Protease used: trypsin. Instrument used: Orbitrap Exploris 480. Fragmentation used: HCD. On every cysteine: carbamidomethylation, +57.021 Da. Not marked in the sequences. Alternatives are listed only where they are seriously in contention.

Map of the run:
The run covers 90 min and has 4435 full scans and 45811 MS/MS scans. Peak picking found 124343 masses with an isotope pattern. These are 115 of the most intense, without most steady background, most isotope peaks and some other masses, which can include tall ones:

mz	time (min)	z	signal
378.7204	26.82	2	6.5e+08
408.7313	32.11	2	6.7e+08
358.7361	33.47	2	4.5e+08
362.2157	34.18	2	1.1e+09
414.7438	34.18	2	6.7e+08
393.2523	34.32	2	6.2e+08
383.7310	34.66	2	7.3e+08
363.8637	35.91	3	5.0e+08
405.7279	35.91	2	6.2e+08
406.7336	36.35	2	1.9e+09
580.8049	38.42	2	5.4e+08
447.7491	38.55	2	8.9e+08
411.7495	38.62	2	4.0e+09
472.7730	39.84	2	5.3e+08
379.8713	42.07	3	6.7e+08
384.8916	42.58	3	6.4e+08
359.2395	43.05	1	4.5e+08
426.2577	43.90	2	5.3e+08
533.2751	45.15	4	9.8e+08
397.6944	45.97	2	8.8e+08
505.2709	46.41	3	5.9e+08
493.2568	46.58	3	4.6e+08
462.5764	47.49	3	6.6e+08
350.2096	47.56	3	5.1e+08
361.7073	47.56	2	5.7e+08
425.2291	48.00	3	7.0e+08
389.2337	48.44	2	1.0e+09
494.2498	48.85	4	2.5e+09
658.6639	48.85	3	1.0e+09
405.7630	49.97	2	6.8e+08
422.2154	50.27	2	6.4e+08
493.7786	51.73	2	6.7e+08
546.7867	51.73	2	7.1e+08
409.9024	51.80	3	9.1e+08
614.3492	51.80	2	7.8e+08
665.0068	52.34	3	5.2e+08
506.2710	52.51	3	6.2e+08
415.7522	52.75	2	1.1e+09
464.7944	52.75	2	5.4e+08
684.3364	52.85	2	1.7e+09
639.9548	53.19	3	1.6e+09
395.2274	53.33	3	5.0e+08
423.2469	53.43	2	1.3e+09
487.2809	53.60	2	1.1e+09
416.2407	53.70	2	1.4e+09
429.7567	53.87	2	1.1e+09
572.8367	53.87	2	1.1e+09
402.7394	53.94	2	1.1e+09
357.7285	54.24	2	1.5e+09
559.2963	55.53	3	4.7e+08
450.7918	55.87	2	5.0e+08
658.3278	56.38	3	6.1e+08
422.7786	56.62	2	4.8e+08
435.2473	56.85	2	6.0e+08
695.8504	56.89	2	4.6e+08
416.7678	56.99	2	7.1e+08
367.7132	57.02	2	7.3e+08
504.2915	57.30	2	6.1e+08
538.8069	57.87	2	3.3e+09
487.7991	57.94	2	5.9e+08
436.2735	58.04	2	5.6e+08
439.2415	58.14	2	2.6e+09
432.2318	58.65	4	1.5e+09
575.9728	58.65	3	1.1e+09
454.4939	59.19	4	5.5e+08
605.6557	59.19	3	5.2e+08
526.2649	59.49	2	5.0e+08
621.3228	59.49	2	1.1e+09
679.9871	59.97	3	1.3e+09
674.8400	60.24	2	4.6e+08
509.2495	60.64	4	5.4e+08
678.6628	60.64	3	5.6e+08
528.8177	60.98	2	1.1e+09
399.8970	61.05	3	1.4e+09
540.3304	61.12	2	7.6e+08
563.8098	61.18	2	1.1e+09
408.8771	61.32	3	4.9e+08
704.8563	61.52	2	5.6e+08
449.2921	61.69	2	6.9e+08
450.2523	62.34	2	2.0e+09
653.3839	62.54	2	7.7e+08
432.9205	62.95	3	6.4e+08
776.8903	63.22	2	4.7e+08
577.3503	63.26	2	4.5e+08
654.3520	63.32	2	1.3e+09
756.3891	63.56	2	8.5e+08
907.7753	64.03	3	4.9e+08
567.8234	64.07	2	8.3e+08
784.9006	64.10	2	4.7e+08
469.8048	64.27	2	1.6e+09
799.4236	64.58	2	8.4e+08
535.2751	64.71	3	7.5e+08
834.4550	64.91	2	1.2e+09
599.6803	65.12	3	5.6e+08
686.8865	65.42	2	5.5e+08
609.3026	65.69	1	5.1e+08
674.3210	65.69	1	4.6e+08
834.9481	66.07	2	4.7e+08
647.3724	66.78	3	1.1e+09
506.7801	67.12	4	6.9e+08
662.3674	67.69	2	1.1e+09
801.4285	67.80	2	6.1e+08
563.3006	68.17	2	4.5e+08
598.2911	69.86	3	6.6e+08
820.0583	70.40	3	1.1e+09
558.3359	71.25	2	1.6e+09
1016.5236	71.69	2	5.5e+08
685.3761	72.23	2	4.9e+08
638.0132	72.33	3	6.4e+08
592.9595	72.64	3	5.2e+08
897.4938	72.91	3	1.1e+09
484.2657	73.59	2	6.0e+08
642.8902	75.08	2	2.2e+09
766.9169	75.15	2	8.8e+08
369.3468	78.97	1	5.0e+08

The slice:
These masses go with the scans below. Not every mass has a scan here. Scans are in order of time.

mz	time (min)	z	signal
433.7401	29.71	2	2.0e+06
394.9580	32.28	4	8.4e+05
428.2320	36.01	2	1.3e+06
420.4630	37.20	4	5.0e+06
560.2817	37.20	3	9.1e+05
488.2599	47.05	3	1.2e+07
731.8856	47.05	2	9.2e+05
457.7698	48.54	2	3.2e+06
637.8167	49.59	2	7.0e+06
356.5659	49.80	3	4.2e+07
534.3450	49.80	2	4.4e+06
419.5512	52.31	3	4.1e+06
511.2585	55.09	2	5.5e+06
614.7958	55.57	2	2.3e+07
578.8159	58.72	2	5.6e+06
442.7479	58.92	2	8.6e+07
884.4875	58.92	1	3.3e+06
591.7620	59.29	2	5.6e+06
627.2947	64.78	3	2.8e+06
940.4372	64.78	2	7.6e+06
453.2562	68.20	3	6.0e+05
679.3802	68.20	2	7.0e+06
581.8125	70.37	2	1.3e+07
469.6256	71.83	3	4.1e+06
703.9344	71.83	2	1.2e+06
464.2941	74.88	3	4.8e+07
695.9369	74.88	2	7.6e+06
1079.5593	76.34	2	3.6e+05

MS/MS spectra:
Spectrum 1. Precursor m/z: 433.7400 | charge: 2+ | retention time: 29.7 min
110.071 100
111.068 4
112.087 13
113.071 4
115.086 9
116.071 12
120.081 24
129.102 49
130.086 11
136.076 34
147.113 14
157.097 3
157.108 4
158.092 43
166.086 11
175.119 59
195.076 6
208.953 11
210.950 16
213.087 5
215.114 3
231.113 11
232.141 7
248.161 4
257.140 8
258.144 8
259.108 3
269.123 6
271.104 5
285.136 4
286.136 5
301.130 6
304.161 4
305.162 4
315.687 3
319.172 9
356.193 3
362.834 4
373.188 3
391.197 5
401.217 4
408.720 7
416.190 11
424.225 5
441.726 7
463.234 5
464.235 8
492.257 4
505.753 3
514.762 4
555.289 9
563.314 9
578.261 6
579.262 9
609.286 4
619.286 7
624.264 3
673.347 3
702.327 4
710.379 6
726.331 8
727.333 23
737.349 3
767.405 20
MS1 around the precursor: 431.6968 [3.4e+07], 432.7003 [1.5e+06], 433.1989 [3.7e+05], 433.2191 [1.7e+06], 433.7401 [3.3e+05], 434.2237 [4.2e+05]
Peptide: VGFSNSKK - 0.99
Fragment annotation:
mz,ion
120.081,immonium F
129.102,a2
130.086,y1-NH3
147.113,y1
157.097,b2
373.188,b4-H2O
391.197,b4
563.314,y5
710.379,y6
767.405,y7

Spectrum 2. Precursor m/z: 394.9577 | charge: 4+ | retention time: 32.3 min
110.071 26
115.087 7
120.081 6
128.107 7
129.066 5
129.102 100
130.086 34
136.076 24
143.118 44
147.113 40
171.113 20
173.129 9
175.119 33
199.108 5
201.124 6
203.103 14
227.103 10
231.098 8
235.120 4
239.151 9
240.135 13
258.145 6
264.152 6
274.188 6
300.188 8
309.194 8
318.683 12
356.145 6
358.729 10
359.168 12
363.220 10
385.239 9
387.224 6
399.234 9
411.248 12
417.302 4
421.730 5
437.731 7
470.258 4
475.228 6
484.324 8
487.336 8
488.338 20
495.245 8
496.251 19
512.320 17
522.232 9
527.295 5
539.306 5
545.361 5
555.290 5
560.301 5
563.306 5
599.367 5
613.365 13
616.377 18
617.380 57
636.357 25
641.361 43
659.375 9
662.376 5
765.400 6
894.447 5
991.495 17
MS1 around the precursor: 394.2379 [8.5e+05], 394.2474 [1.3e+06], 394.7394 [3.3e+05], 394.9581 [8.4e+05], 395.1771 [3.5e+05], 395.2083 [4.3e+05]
Peptide: VTEQKPEEPQHVR - 0.99
Fragment annotation:
mz,ion
110.071,immonium H
173.129,a2
175.119,y1
201.124,b2
274.188,y2
318.683,y5^2+
356.145,internal-PEE
411.248,y3
496.251,y8^2+
539.306,y4
560.301,y9^2+
636.357,y5
765.400,y6
894.447,y7
991.495,y8

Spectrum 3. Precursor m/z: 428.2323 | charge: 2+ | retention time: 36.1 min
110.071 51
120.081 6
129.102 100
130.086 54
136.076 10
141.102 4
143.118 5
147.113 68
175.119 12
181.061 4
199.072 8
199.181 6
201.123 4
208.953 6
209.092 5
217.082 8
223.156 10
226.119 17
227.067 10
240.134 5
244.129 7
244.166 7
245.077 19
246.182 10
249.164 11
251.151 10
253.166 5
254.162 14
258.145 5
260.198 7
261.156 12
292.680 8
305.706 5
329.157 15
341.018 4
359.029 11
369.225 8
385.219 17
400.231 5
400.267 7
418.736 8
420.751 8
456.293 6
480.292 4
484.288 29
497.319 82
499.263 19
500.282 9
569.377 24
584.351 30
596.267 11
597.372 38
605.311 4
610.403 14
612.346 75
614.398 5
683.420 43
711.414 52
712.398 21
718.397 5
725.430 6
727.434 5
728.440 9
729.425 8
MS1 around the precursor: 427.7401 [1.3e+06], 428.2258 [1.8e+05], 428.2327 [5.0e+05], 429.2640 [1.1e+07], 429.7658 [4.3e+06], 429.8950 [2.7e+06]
Peptide: HLDTEIK - 0.95
Fragment annotation:
mz,ion
110.071,immonium H
129.102,y1-H2O
130.086,y1-NH3
147.113,y1
223.156,a2
251.151,b2
260.198,y2
596.267,b5
605.311,y5
718.397,y6
Further peaks fit a co-eluting peptide: EDLPRPK (2+, m/z 427.74): y2 244.166, b2 245.077, y3 400.267, y4 497.319, y5 610.403, y6 725.430

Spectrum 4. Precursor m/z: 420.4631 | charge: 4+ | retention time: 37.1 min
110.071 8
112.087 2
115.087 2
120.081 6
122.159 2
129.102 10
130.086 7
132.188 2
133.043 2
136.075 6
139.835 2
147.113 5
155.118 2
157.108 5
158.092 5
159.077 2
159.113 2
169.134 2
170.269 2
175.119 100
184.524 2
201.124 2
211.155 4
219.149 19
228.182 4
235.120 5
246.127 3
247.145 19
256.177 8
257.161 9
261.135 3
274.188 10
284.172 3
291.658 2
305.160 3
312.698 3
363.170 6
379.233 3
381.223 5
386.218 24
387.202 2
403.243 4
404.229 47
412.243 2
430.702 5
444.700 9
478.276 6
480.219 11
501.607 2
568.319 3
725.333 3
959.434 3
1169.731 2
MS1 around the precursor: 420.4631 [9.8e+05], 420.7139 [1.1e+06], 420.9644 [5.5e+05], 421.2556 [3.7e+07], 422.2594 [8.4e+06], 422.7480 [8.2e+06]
Peptide: TTNRHDYAIEPPHK - 0.99
Fragment annotation:
mz,ion
110.071,immonium H
112.087,immonium R-NH3
129.102,y1-H2O
130.086,y1-NH3
136.075,immonium Y
147.113,y1
284.172,y2
363.170,b6^2+
381.223,y3
444.700,b7^2+
478.276,y4
480.219,b8^2+
725.333,b6
959.434,b8

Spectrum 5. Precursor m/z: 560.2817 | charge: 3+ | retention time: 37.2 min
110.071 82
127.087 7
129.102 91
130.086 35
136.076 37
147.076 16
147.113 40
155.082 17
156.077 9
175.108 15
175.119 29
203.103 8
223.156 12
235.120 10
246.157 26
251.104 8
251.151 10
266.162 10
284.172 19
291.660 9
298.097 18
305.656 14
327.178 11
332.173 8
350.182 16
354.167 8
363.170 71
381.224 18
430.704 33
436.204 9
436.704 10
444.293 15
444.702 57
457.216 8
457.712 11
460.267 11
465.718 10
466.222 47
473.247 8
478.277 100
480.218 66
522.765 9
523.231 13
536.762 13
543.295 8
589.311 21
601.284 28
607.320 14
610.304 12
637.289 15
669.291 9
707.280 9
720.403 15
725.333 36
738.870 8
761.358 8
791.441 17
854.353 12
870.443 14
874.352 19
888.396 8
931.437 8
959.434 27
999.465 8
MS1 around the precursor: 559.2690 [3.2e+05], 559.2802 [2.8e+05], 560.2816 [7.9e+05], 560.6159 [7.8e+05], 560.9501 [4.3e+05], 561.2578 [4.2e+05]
Same neutral mass as scan 4, in a different charge state and at about the same time. Shared peaks include scan 4's b6^2+, b7^2+, b8, b8^2+, y1, y2, y3 and y4.
Peptide: TTNRHDYAIEPPHK - 0.99
Fragment annotation:
mz,ion
110.071,immonium H
129.102,y1-H2O
130.086,y1-NH3
136.076,immonium Y
147.113,y1
175.108,a2
203.103,b2
235.120,internal-PH
266.162,y2-H2O
284.172,y2
305.656,b5^2+
332.173,internal-PPH
354.167,b6-H2O^2+
363.170,b6^2+
381.224,y3
444.702,b7^2+
460.267,y4-H2O
473.247,b4
478.277,y4
480.218,b8^2+
536.762,b9^2+
589.311,y5-H2O
601.284,b10^2+
607.320,y5
610.304,b5
720.403,y6
725.333,b6
738.870,y12^2+
791.441,y7
888.396,b7
931.437,a8
959.434,b8

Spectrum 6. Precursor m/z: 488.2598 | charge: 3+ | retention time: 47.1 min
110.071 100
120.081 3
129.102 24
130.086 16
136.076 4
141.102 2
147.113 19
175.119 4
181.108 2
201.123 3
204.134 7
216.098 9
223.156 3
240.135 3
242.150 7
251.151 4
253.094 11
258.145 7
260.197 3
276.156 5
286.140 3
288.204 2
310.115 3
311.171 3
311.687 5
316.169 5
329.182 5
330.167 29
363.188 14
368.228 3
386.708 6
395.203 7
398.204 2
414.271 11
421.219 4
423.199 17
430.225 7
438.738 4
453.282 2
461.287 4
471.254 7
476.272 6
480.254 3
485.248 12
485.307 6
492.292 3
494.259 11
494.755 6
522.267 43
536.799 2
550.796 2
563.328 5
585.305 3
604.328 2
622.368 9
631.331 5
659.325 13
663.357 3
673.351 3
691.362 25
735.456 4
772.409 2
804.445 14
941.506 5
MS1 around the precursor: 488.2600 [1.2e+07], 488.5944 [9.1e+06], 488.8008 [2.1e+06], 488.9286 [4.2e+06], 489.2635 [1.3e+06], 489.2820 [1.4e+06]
Peptide: HDGLVHISQISEK - 0.99
Fragment annotation:
mz,ion
110.071,immonium H
129.102,y1-H2O
130.086,y1-NH3
147.113,y1
201.123,internal-IS
216.098,internal-SQ
223.156,internal-HI-CO
242.150,internal-QI
251.151,internal-HI
253.094,b2
258.145,y2-H2O
276.156,y2
286.140,internal-DGL
310.115,b3
311.171,internal-ISQ-H2O
329.182,internal-ISQ
330.167,b6^2+
363.188,y3
386.708,b7^2+
395.203,a4
421.219,b8-H2O^2+
423.199,b4
430.225,b8^2+
471.254,y8^2+
476.272,y4
485.248,b9-H2O^2+
494.259,b9^2+
522.267,b5
550.796,b10^2+
585.305,b11-H2O^2+
604.328,y5
631.331,a6
659.325,b6
663.357,y12^2+
673.351,y6-H2O
691.362,y6
772.409,b7
804.445,y7
941.506,y8

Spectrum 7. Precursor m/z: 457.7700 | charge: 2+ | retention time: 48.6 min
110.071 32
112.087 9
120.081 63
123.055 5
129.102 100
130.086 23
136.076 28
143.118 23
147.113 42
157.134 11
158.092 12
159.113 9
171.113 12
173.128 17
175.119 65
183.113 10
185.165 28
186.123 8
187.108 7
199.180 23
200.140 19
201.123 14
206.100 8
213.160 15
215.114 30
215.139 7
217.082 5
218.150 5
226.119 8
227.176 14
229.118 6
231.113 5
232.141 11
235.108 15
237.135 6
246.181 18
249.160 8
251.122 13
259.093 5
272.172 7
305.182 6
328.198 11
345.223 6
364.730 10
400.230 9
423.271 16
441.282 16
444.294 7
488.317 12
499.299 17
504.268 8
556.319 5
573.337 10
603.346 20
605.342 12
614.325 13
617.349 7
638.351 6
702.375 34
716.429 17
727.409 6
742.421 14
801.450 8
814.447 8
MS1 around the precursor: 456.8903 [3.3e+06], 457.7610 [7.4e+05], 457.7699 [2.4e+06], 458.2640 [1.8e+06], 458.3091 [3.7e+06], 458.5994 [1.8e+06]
Peptide: IVEEVIGR - 0.99
Fragment annotation:
mz,ion
112.087,immonium R-NH3
158.092,y1-NH3
175.119,y1
185.165,a2
213.160,b2
215.114,y2-NH3
232.141,y2
328.198,y3-NH3
345.223,y3
444.294,y4
573.337,y5
702.375,y6
801.450,y7

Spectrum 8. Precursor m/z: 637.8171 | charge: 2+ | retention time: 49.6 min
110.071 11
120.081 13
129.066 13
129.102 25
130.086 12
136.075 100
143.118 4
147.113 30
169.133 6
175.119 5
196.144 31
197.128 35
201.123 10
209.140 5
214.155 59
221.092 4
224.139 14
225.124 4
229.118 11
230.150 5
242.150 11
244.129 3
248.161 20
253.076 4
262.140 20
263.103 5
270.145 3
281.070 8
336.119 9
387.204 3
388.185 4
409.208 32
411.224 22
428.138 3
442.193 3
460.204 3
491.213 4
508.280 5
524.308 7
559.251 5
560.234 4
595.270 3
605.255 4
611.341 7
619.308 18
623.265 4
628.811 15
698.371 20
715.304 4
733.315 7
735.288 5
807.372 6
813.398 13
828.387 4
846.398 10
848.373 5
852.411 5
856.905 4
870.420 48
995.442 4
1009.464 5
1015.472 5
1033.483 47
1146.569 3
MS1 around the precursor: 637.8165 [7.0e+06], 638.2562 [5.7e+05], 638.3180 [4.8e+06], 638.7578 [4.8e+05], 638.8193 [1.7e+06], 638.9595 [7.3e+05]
Peptide: QIYGDSSLYTK - 0.99
Fragment annotation:
mz,ion
129.102,y1-H2O
130.086,y1-NH3
136.075,immonium Y
147.113,y1
201.123,internal-SL
214.155,a2
221.092,internal-YG
224.139,b2-H2O
225.124,b2-NH3
230.150,y2-H2O
242.150,b2
248.161,y2
336.119,internal-YGD
387.204,b3-H2O
388.185,b3-NH3
411.224,y3
524.308,y4
559.251,b5-H2O
560.234,b5-NH3
611.341,y5
628.811,prec-H2O^2+
698.371,y6
733.315,b7-H2O
813.398,y7
846.398,b8-H2O
852.411,y8-H2O
870.420,y8
1009.464,b9-H2O
1015.472,y9-H2O
1033.483,y9
1146.569,y10

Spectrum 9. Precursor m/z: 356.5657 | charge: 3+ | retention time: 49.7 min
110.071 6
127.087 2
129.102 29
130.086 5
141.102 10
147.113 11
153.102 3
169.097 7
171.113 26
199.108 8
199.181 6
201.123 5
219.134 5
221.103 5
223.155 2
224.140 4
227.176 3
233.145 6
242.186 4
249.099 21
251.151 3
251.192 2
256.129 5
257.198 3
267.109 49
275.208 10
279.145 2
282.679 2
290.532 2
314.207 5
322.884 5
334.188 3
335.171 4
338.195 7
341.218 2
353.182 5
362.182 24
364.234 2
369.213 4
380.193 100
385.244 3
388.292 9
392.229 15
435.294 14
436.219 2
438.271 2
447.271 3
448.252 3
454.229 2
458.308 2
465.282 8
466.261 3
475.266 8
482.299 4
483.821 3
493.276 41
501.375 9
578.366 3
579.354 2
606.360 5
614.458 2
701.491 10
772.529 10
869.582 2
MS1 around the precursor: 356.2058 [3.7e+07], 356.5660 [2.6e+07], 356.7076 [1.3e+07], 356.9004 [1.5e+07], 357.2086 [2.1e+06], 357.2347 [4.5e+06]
Peptide: TPPASILLKK - 0.99
Fragment annotation:
mz,ion
129.102,y1-H2O
130.086,y1-NH3
147.113,y1
171.113,a2
199.108,b2
251.192,y4^2+
256.129,internal-PAS
257.198,y2-H2O
275.208,y2
290.532,y8^3+
314.207,internal-SIL
322.884,y9^3+
353.182,internal-PPAS
369.213,internal-PASI
385.244,internal-ASIL
388.292,y3
435.294,y8^2+
436.219,b5-H2O
454.229,b5
482.299,internal-PASIL
483.821,y9^2+
501.375,y4
579.354,internal-PPASIL
614.458,y5
701.491,y6
772.529,y7
869.582,y8

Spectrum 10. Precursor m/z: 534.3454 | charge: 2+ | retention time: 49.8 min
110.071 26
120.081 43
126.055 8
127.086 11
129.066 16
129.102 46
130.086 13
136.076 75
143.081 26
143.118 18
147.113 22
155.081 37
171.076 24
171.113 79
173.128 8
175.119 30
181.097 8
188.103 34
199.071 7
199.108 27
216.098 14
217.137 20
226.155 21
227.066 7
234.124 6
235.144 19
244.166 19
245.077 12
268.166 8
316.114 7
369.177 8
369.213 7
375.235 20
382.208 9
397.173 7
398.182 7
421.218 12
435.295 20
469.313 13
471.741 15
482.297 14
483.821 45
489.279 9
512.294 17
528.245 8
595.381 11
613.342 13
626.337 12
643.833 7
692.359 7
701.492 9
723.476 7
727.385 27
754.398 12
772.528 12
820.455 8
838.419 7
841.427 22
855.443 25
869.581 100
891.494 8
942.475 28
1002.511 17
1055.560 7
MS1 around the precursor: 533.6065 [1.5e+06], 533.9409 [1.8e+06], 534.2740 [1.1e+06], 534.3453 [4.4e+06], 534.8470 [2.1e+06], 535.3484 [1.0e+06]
Same neutral mass as scan 9, in a different charge state and at about the same time. The peaks in common include that scan's b2, y1, y6, y7, y8, y8^2+ and y9^2+.
Peptide: TPPASILLKK - 0.99
Fragment annotation:
mz,ion
129.102,y1-H2O
130.086,y1-NH3
147.113,y1
171.113,a2
181.097,b2-H2O
199.108,b2
268.166,a3
369.213,internal-PASI
435.295,y8^2+
482.297,internal-PASIL
483.821,y9^2+
595.381,internal-PASILL
701.492,y6
772.528,y7
869.581,y8

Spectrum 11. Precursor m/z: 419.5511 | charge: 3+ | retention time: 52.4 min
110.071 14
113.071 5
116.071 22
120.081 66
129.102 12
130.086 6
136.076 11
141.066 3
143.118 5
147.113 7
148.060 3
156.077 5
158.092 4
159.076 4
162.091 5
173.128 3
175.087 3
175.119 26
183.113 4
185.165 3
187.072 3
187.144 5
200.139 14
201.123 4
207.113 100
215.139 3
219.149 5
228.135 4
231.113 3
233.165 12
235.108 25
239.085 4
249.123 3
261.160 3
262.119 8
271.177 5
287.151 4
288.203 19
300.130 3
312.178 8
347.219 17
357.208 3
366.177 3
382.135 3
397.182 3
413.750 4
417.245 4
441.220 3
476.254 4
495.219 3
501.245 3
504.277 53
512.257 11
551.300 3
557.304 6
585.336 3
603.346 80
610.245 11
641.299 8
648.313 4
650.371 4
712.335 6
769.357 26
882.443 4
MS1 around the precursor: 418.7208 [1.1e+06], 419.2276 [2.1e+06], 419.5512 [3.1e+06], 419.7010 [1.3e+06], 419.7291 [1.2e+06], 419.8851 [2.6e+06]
Peptide: LFNLGAEAEHR - 0.99
Fragment annotation:
mz,ion
110.071,immonium H
120.081,immonium F
158.092,y1-NH3
175.119,y1
233.165,a2
261.160,b2
312.178,y2
441.220,y3
512.257,y4
641.299,y5
712.335,y6
769.357,y7
882.443,y8

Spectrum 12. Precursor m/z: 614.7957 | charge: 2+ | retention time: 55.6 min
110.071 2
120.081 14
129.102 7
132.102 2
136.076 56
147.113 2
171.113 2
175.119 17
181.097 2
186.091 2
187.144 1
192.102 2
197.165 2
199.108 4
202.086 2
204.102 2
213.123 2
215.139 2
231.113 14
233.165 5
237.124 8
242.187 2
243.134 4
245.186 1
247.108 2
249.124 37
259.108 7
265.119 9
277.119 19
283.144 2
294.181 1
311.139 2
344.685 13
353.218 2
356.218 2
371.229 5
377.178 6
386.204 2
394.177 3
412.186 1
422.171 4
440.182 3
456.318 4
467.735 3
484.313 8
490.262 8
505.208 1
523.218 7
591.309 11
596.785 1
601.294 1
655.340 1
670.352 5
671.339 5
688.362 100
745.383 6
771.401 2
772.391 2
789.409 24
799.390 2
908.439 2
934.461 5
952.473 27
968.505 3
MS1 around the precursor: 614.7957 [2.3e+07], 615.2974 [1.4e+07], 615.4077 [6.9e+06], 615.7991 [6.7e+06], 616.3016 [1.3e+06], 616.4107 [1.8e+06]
Peptide: EFYTPTLSDR - 0.99
Fragment annotation:
mz,ion
120.081,immonium F
136.076,immonium Y
171.113,internal-TP-CO
175.119,y1
181.097,internal-TP-H2O
187.144,internal-TL-CO
199.108,internal-TP
215.139,internal-TL
237.124,internal-YT-CO
247.108,internal-YT-H2O
249.124,a2
259.108,b2-H2O
265.119,internal-YT
277.119,b2
283.144,internal-FY-CO
311.139,internal-FY
344.685,y6^2+
377.178,y3
386.204,y7-H2O^2+
412.186,a3
422.171,b3-H2O
440.182,b3
467.735,y8-H2O^2+
490.262,y4
523.218,b4-H2O
591.309,y5
670.352,y6-H2O
671.339,y6-NH3
688.362,y6
771.401,y7-H2O
789.409,y7
934.461,y8-H2O
952.473,y8

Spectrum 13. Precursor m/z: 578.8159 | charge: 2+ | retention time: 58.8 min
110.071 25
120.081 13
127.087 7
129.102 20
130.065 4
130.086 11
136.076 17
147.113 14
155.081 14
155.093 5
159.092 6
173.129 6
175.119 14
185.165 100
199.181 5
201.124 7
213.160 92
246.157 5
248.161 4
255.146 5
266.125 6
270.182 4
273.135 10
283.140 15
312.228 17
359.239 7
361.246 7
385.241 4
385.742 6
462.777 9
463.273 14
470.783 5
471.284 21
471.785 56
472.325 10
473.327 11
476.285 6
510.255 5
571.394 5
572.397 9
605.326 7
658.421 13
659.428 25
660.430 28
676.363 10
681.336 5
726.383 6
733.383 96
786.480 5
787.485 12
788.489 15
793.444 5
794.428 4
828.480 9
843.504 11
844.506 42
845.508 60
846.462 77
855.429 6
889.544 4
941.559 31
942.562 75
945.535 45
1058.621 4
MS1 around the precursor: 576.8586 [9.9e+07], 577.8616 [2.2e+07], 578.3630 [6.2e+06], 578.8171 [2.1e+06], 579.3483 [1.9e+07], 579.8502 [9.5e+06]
Peptide: LSYGLIYEAK - 0.60
Fragment annotation:
mz,ion
129.102,y1-H2O
130.086,y1-NH3
136.076,immonium Y
147.113,y1
173.129,a2
201.124,b2
510.255,y4
605.326,y5-H2O
793.444,y7

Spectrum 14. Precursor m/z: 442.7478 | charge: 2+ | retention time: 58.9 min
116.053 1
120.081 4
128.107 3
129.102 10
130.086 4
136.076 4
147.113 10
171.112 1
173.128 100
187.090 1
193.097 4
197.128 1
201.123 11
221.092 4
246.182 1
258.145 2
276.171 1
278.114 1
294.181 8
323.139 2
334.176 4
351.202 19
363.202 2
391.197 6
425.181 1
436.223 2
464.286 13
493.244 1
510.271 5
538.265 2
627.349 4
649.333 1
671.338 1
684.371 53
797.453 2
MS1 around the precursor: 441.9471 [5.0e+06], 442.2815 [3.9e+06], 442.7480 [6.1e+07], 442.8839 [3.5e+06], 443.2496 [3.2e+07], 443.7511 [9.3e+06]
Peptide: SLGYLGFK - 0.99
Fragment annotation:
mz,ion
120.081,immonium F
129.102,y1-H2O
130.086,y1-NH3
136.076,immonium Y
147.113,y1
171.112,internal-LG
173.128,a2
193.097,internal-GY-CO
201.123,b2
221.092,internal-GY
258.145,b3
276.171,y2-H2O
294.181,y2
334.176,y3-NH3
351.202,y3
391.197,internal-GYLG
464.286,y4
627.349,y5
684.371,y6
797.453,y7

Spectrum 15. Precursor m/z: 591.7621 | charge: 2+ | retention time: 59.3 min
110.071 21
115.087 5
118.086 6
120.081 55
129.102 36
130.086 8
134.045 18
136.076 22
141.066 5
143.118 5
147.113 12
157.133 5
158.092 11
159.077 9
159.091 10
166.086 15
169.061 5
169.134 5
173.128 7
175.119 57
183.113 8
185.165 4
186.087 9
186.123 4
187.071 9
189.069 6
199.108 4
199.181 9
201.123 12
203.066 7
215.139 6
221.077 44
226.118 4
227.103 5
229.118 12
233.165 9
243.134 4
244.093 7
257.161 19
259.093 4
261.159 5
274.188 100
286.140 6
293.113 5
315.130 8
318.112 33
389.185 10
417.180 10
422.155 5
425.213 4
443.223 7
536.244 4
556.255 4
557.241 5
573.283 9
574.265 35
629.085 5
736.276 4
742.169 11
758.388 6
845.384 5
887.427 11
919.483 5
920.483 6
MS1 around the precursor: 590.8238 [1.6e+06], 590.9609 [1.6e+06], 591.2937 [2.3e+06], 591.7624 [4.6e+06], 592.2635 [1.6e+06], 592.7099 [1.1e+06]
Peptide: ANEYEELISD - 0.70
Fragment annotation:
mz,ion
134.045,y1
136.076,immonium Y
158.092,a2
169.061,b2-NH3
186.087,b2
203.066,y2-H2O
221.077,y2
315.130,b3
736.276,b6

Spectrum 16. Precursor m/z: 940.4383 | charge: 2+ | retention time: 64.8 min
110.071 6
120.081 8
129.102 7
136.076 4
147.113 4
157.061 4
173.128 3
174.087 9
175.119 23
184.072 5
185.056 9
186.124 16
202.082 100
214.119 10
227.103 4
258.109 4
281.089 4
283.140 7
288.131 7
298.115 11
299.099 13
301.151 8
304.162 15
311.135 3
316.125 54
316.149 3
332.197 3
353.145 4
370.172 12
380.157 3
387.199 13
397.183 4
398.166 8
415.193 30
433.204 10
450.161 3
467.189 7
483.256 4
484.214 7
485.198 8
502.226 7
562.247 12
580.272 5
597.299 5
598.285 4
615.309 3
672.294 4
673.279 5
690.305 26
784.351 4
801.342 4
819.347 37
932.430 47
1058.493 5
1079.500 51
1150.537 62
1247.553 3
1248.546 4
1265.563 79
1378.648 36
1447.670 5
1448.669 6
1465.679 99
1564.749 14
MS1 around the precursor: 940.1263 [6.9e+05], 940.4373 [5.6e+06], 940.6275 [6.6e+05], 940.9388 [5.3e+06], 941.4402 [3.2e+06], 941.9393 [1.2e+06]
Peptide: NSNVSLDAFLEQEEER - 0.99
Fragment annotation:
mz,ion
120.081,immonium F
174.087,a2
175.119,y1
184.072,b2-H2O
185.056,b2-NH3
186.124,internal-NV-CO
202.082,b2
214.119,internal-NV
258.109,internal-EQ
283.140,internal-SNV-H2O
288.131,a3
298.115,b3-H2O
299.099,b3-NH3
301.151,internal-SNV
304.162,y2
316.125,b3
316.149,internal-SLD
332.197,internal-AFL
387.199,a4
397.183,b4-H2O
398.166,b4-NH3
415.193,b4
433.204,y3
484.214,b5-H2O
485.198,b5-NH3
502.226,b5
562.247,y4
597.299,b6-H2O
598.285,b6-NH3
615.309,b6
672.294,y5-H2O
673.279,y5-NH3
690.305,y5
784.351,b8-NH3
801.342,y6-H2O
819.347,y6
932.430,y7
1079.500,y8
1150.537,y9
1247.553,y10-H2O
1248.546,y10-NH3
1265.563,y10
1378.648,y11
1447.670,b13
1448.669,b13 isotope
1465.679,y12
1564.749,y13

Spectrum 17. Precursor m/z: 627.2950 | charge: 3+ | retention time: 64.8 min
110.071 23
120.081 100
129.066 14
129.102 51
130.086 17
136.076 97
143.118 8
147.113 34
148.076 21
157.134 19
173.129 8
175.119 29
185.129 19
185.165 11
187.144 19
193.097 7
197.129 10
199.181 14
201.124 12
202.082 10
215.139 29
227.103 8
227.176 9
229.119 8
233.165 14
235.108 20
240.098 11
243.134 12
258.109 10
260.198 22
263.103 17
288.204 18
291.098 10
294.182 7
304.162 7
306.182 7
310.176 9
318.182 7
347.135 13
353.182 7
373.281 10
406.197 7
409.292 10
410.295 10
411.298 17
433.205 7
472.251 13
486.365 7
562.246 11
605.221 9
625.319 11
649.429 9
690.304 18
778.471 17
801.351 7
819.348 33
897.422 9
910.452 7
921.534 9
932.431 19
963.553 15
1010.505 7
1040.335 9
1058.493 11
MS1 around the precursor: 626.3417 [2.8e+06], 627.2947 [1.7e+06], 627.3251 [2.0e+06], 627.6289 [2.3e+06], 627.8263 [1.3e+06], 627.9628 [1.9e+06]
The same neutral mass as scan 16, at another charge and at about the same time. The peaks in common include that scan's b2, y1, y2, y3, y4, y5, y6 and y7.
Peptide: NSNVSLDAFLEQEEER - 0.99
Fragment annotation:
mz,ion
120.081,immonium F
175.119,y1
202.082,b2
304.162,y2
433.205,y3
562.246,y4
690.304,y5
819.348,y6
932.431,y7

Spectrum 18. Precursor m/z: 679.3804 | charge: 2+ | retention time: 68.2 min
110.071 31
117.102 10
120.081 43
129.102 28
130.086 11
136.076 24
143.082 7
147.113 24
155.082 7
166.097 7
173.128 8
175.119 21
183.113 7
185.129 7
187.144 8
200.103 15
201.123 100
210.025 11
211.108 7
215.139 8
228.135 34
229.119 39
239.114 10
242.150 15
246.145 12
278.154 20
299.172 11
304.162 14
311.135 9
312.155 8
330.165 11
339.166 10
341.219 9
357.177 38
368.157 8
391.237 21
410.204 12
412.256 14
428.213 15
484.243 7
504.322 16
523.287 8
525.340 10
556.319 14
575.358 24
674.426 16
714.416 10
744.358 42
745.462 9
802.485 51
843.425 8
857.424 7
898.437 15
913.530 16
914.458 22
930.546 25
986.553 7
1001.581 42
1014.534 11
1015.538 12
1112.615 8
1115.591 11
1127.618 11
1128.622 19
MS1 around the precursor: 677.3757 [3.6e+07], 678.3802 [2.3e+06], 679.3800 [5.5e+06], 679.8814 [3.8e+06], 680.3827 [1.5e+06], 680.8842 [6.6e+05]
Peptide: DLQAQGAVALLMK - 0.99
Fragment annotation:
mz,ion
129.102,y1-H2O
130.086,y1-NH3
147.113,y1
185.129,internal-AL
200.103,internal-QA
201.123,a2
211.108,b2-H2O
228.135,internal-GAV
229.119,b2
242.150,internal-LQ
278.154,y2
299.172,internal-GAVA
339.166,b3-H2O
357.177,b3
391.237,y3
410.204,b4-H2O
428.213,b4
504.322,y4
575.358,y5
674.426,y6
745.462,y7
802.485,y8
930.546,y9
1001.581,y10
1112.615,y11-NH3

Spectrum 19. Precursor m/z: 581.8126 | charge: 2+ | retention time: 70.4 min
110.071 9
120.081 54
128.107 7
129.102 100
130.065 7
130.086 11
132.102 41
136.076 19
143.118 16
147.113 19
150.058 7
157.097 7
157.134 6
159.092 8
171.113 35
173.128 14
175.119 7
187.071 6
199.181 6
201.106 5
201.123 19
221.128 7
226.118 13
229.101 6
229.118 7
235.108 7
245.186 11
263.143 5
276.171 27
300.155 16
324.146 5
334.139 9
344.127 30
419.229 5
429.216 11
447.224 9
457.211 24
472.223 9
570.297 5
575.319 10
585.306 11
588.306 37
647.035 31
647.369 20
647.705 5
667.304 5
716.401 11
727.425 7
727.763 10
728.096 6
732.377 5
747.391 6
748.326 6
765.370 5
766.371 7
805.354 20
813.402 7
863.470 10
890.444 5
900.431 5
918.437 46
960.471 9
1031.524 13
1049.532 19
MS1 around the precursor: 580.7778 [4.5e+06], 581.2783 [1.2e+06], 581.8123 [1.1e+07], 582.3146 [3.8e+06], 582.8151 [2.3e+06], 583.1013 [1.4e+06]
Peptide: IGEFKPMDLL - 0.99
Fragment annotation:
mz,ion
120.081,immonium F
132.102,y1
143.118,a2
171.113,b2
245.186,y2
300.155,b3
334.139,internal-GEF
344.127,internal-PMD
419.229,a4
429.216,b4-H2O
447.224,b4
457.211,internal-PMDL
472.223,internal-KPMD
570.297,y5-H2O
575.319,b5
588.306,y5
716.401,y6
863.470,y7
890.444,a8
900.431,b8-H2O
918.437,b8
1031.524,b9
1049.532,y9

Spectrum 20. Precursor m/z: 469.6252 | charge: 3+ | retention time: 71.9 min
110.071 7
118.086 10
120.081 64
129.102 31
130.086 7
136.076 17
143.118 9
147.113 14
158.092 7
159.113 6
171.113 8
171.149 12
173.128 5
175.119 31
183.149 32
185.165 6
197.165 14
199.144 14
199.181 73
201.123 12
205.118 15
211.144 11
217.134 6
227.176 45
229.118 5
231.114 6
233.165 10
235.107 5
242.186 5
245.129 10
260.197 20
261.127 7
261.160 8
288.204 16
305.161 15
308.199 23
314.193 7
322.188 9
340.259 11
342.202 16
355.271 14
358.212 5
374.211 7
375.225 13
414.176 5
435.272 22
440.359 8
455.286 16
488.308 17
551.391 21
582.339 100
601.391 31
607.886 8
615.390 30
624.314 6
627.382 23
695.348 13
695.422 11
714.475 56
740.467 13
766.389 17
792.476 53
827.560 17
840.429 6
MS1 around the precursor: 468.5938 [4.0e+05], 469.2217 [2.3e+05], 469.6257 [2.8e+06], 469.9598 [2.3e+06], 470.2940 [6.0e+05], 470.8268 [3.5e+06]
Peptide: KIIIM(ox)PLFLFR - 0.99
Fragment annotation:
mz,ion
120.081,immonium F
158.092,y1-NH3
175.119,y1
242.186,b2
305.161,y2-NH3
308.199,b5^2+
322.188,y2
340.259,internal-III
355.271,b3
358.212,internal-PLF
374.211,internal-IIM(ox)
435.272,y3
551.391,b5-CH4SO
582.339,y4
615.390,b5
695.422,y5
792.476,y6

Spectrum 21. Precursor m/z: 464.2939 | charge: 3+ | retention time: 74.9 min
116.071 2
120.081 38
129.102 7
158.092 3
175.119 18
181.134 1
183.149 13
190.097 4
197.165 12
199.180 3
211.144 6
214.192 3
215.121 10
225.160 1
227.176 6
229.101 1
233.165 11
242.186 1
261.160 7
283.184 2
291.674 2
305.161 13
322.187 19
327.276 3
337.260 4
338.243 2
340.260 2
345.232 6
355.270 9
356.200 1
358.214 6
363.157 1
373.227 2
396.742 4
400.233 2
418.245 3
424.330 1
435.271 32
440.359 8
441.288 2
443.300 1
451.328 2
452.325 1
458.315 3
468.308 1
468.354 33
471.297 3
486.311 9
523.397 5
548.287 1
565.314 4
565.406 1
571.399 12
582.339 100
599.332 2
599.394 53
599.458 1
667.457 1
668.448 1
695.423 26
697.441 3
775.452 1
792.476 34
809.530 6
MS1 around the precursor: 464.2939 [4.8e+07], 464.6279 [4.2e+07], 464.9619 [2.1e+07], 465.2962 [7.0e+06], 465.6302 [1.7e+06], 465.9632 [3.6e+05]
Compared with scan 20, this peptide measures about 15.99 Da lighter. Shared peaks include scan 20's b2, b3, y1, y2, y3, y4, y5 and y6. Shifted by that mass: that scan's b5 to 599.394.
Peptide: KIIIMPLFLFR - 0.99
Fragment annotation:
mz,ion
120.081,immonium F
158.092,y1-NH3
175.119,y1
183.149,internal-PL-CO
199.180,internal-II-CO
211.144,internal-PL
214.192,a2
225.160,b2-NH3
227.176,internal-II
229.101,internal-MP
233.165,internal-LF-CO
242.186,b2
261.160,internal-LF
291.674,y4^2+
305.161,y2-NH3
322.187,y2
327.276,a3
337.260,b3-H2O
338.243,b3-NH3
340.260,internal-III
355.270,b3
358.214,internal-IIM
396.742,y6^2+
418.245,y3-NH3
435.271,y3
440.359,a4
451.328,b4-NH3
468.354,b4
471.297,internal-IIIM
565.314,y4-NH3
571.399,a5
582.339,y4
599.394,b5
695.423,y5
775.452,y6-NH3
792.476,y6
809.530,b7

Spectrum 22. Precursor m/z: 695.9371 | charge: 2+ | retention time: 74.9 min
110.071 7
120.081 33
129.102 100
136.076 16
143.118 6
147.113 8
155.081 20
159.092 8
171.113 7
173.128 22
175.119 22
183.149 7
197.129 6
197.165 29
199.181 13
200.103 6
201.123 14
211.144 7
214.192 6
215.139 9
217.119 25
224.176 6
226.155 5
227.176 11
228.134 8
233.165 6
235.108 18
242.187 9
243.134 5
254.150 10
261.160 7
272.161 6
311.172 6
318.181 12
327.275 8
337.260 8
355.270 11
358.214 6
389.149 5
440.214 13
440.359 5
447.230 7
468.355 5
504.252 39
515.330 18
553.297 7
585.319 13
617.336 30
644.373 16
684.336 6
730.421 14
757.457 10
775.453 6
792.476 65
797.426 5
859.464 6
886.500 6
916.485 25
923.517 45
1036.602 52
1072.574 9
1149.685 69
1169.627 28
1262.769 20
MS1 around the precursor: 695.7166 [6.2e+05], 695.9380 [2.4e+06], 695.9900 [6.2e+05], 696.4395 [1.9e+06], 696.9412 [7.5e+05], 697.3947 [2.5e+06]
The same neutral mass as scan 21, at another charge and at about the same time. Shared peaks include scan 21's b2, b3, b4, y1 and y6.
Peptide: KIIIMPLFLFR - 0.99
Fragment annotation:
mz,ion
120.081,immonium F
175.119,y1
214.192,a2
224.176,b2-H2O
242.187,b2
327.275,a3
337.260,b3-H2O
355.270,b3
358.214,internal-IIM
440.359,a4
468.355,b4
775.453,y6-NH3
792.476,y6
923.517,y7
1036.602,y8
1149.685,y9
1262.769,y10
Further peaks fit a co-eluting peptide: TVAAMDLLVPGVGEIIGGSQR (3+, m/z 695.05): b2 201.123, b3 272.161, y4 447.230, y5 504.252, y6 617.336, y7 730.421, y8 859.464, y9 916.485, y11 1072.574, y12 1169.627

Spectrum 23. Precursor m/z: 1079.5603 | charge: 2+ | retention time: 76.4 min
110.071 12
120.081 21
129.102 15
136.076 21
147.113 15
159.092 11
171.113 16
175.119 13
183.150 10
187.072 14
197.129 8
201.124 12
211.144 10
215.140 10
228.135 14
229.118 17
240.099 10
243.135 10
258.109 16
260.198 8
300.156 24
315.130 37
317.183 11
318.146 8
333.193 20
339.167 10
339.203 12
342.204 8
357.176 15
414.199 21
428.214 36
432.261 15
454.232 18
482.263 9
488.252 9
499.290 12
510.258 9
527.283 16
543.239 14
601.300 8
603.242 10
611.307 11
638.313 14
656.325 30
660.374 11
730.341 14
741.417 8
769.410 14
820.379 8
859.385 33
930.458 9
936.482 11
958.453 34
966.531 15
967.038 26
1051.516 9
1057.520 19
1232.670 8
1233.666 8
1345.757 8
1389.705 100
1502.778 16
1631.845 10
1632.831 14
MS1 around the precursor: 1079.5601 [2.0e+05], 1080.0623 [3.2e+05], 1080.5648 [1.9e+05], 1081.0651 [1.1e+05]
Peptide: LGEQVELPLQDFEEVVWK - 0.99
Fragment annotation:
mz,ion
120.081,immonium F
129.102,y1-H2O
147.113,y1
159.092,immonium W
171.113,b2
300.156,b3
315.130,internal-GEQ
333.193,y2
339.167,internal-EQV-H2O
339.203,internal-PLQ
342.204,internal-VEL
357.176,internal-EQV
414.199,internal-GEQV
428.214,b4
432.261,y3
454.232,internal-PLQD
499.290,a5
510.258,b5-NH3
527.283,b5
601.300,internal-PLQDF
638.313,b6-H2O
656.325,b6
660.374,y5
730.341,internal-PLQDFE
741.417,a7
769.410,b7
936.482,y7
1051.516,y8
1389.705,y11
1502.778,y12
1631.845,y13

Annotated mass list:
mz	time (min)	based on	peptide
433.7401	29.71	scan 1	VGFSNSKK
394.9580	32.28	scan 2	VTEQKPEEPQHVR
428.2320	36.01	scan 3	HLDTEIK
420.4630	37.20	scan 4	TTNRHDYAIEPPHK
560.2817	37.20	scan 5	TTNRHDYAIEPPHK
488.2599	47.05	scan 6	HDGLVHISQISEK
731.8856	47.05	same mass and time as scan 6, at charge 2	HDGLVHISQISEK
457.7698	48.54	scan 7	IVEEVIGR
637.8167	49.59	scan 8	QIYGDSSLYTK
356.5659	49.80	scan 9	TPPASILLKK
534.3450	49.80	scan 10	TPPASILLKK
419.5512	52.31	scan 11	LFNLGAEAEHR
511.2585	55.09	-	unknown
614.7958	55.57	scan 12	EFYTPTLSDR
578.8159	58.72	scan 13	LSYGLIYEAK (uncertain)
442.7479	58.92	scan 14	SLGYLGFK
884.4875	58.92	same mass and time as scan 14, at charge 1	SLGYLGFK
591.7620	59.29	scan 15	ANEYEELISD (uncertain)
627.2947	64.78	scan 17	NSNVSLDAFLEQEEER
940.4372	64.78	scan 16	NSNVSLDAFLEQEEER
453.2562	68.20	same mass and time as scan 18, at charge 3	DLQAQGAVALLMK
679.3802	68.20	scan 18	DLQAQGAVALLMK
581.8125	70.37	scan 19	IGEFKPMDLL
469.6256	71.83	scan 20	KIIIM(ox)PLFLFR
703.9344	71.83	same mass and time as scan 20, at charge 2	KIIIM(ox)PLFLFR
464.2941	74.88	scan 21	KIIIMPLFLFR
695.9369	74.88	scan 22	KIIIMPLFLFR
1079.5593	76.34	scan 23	LGEQVELPLQDFEEVVWK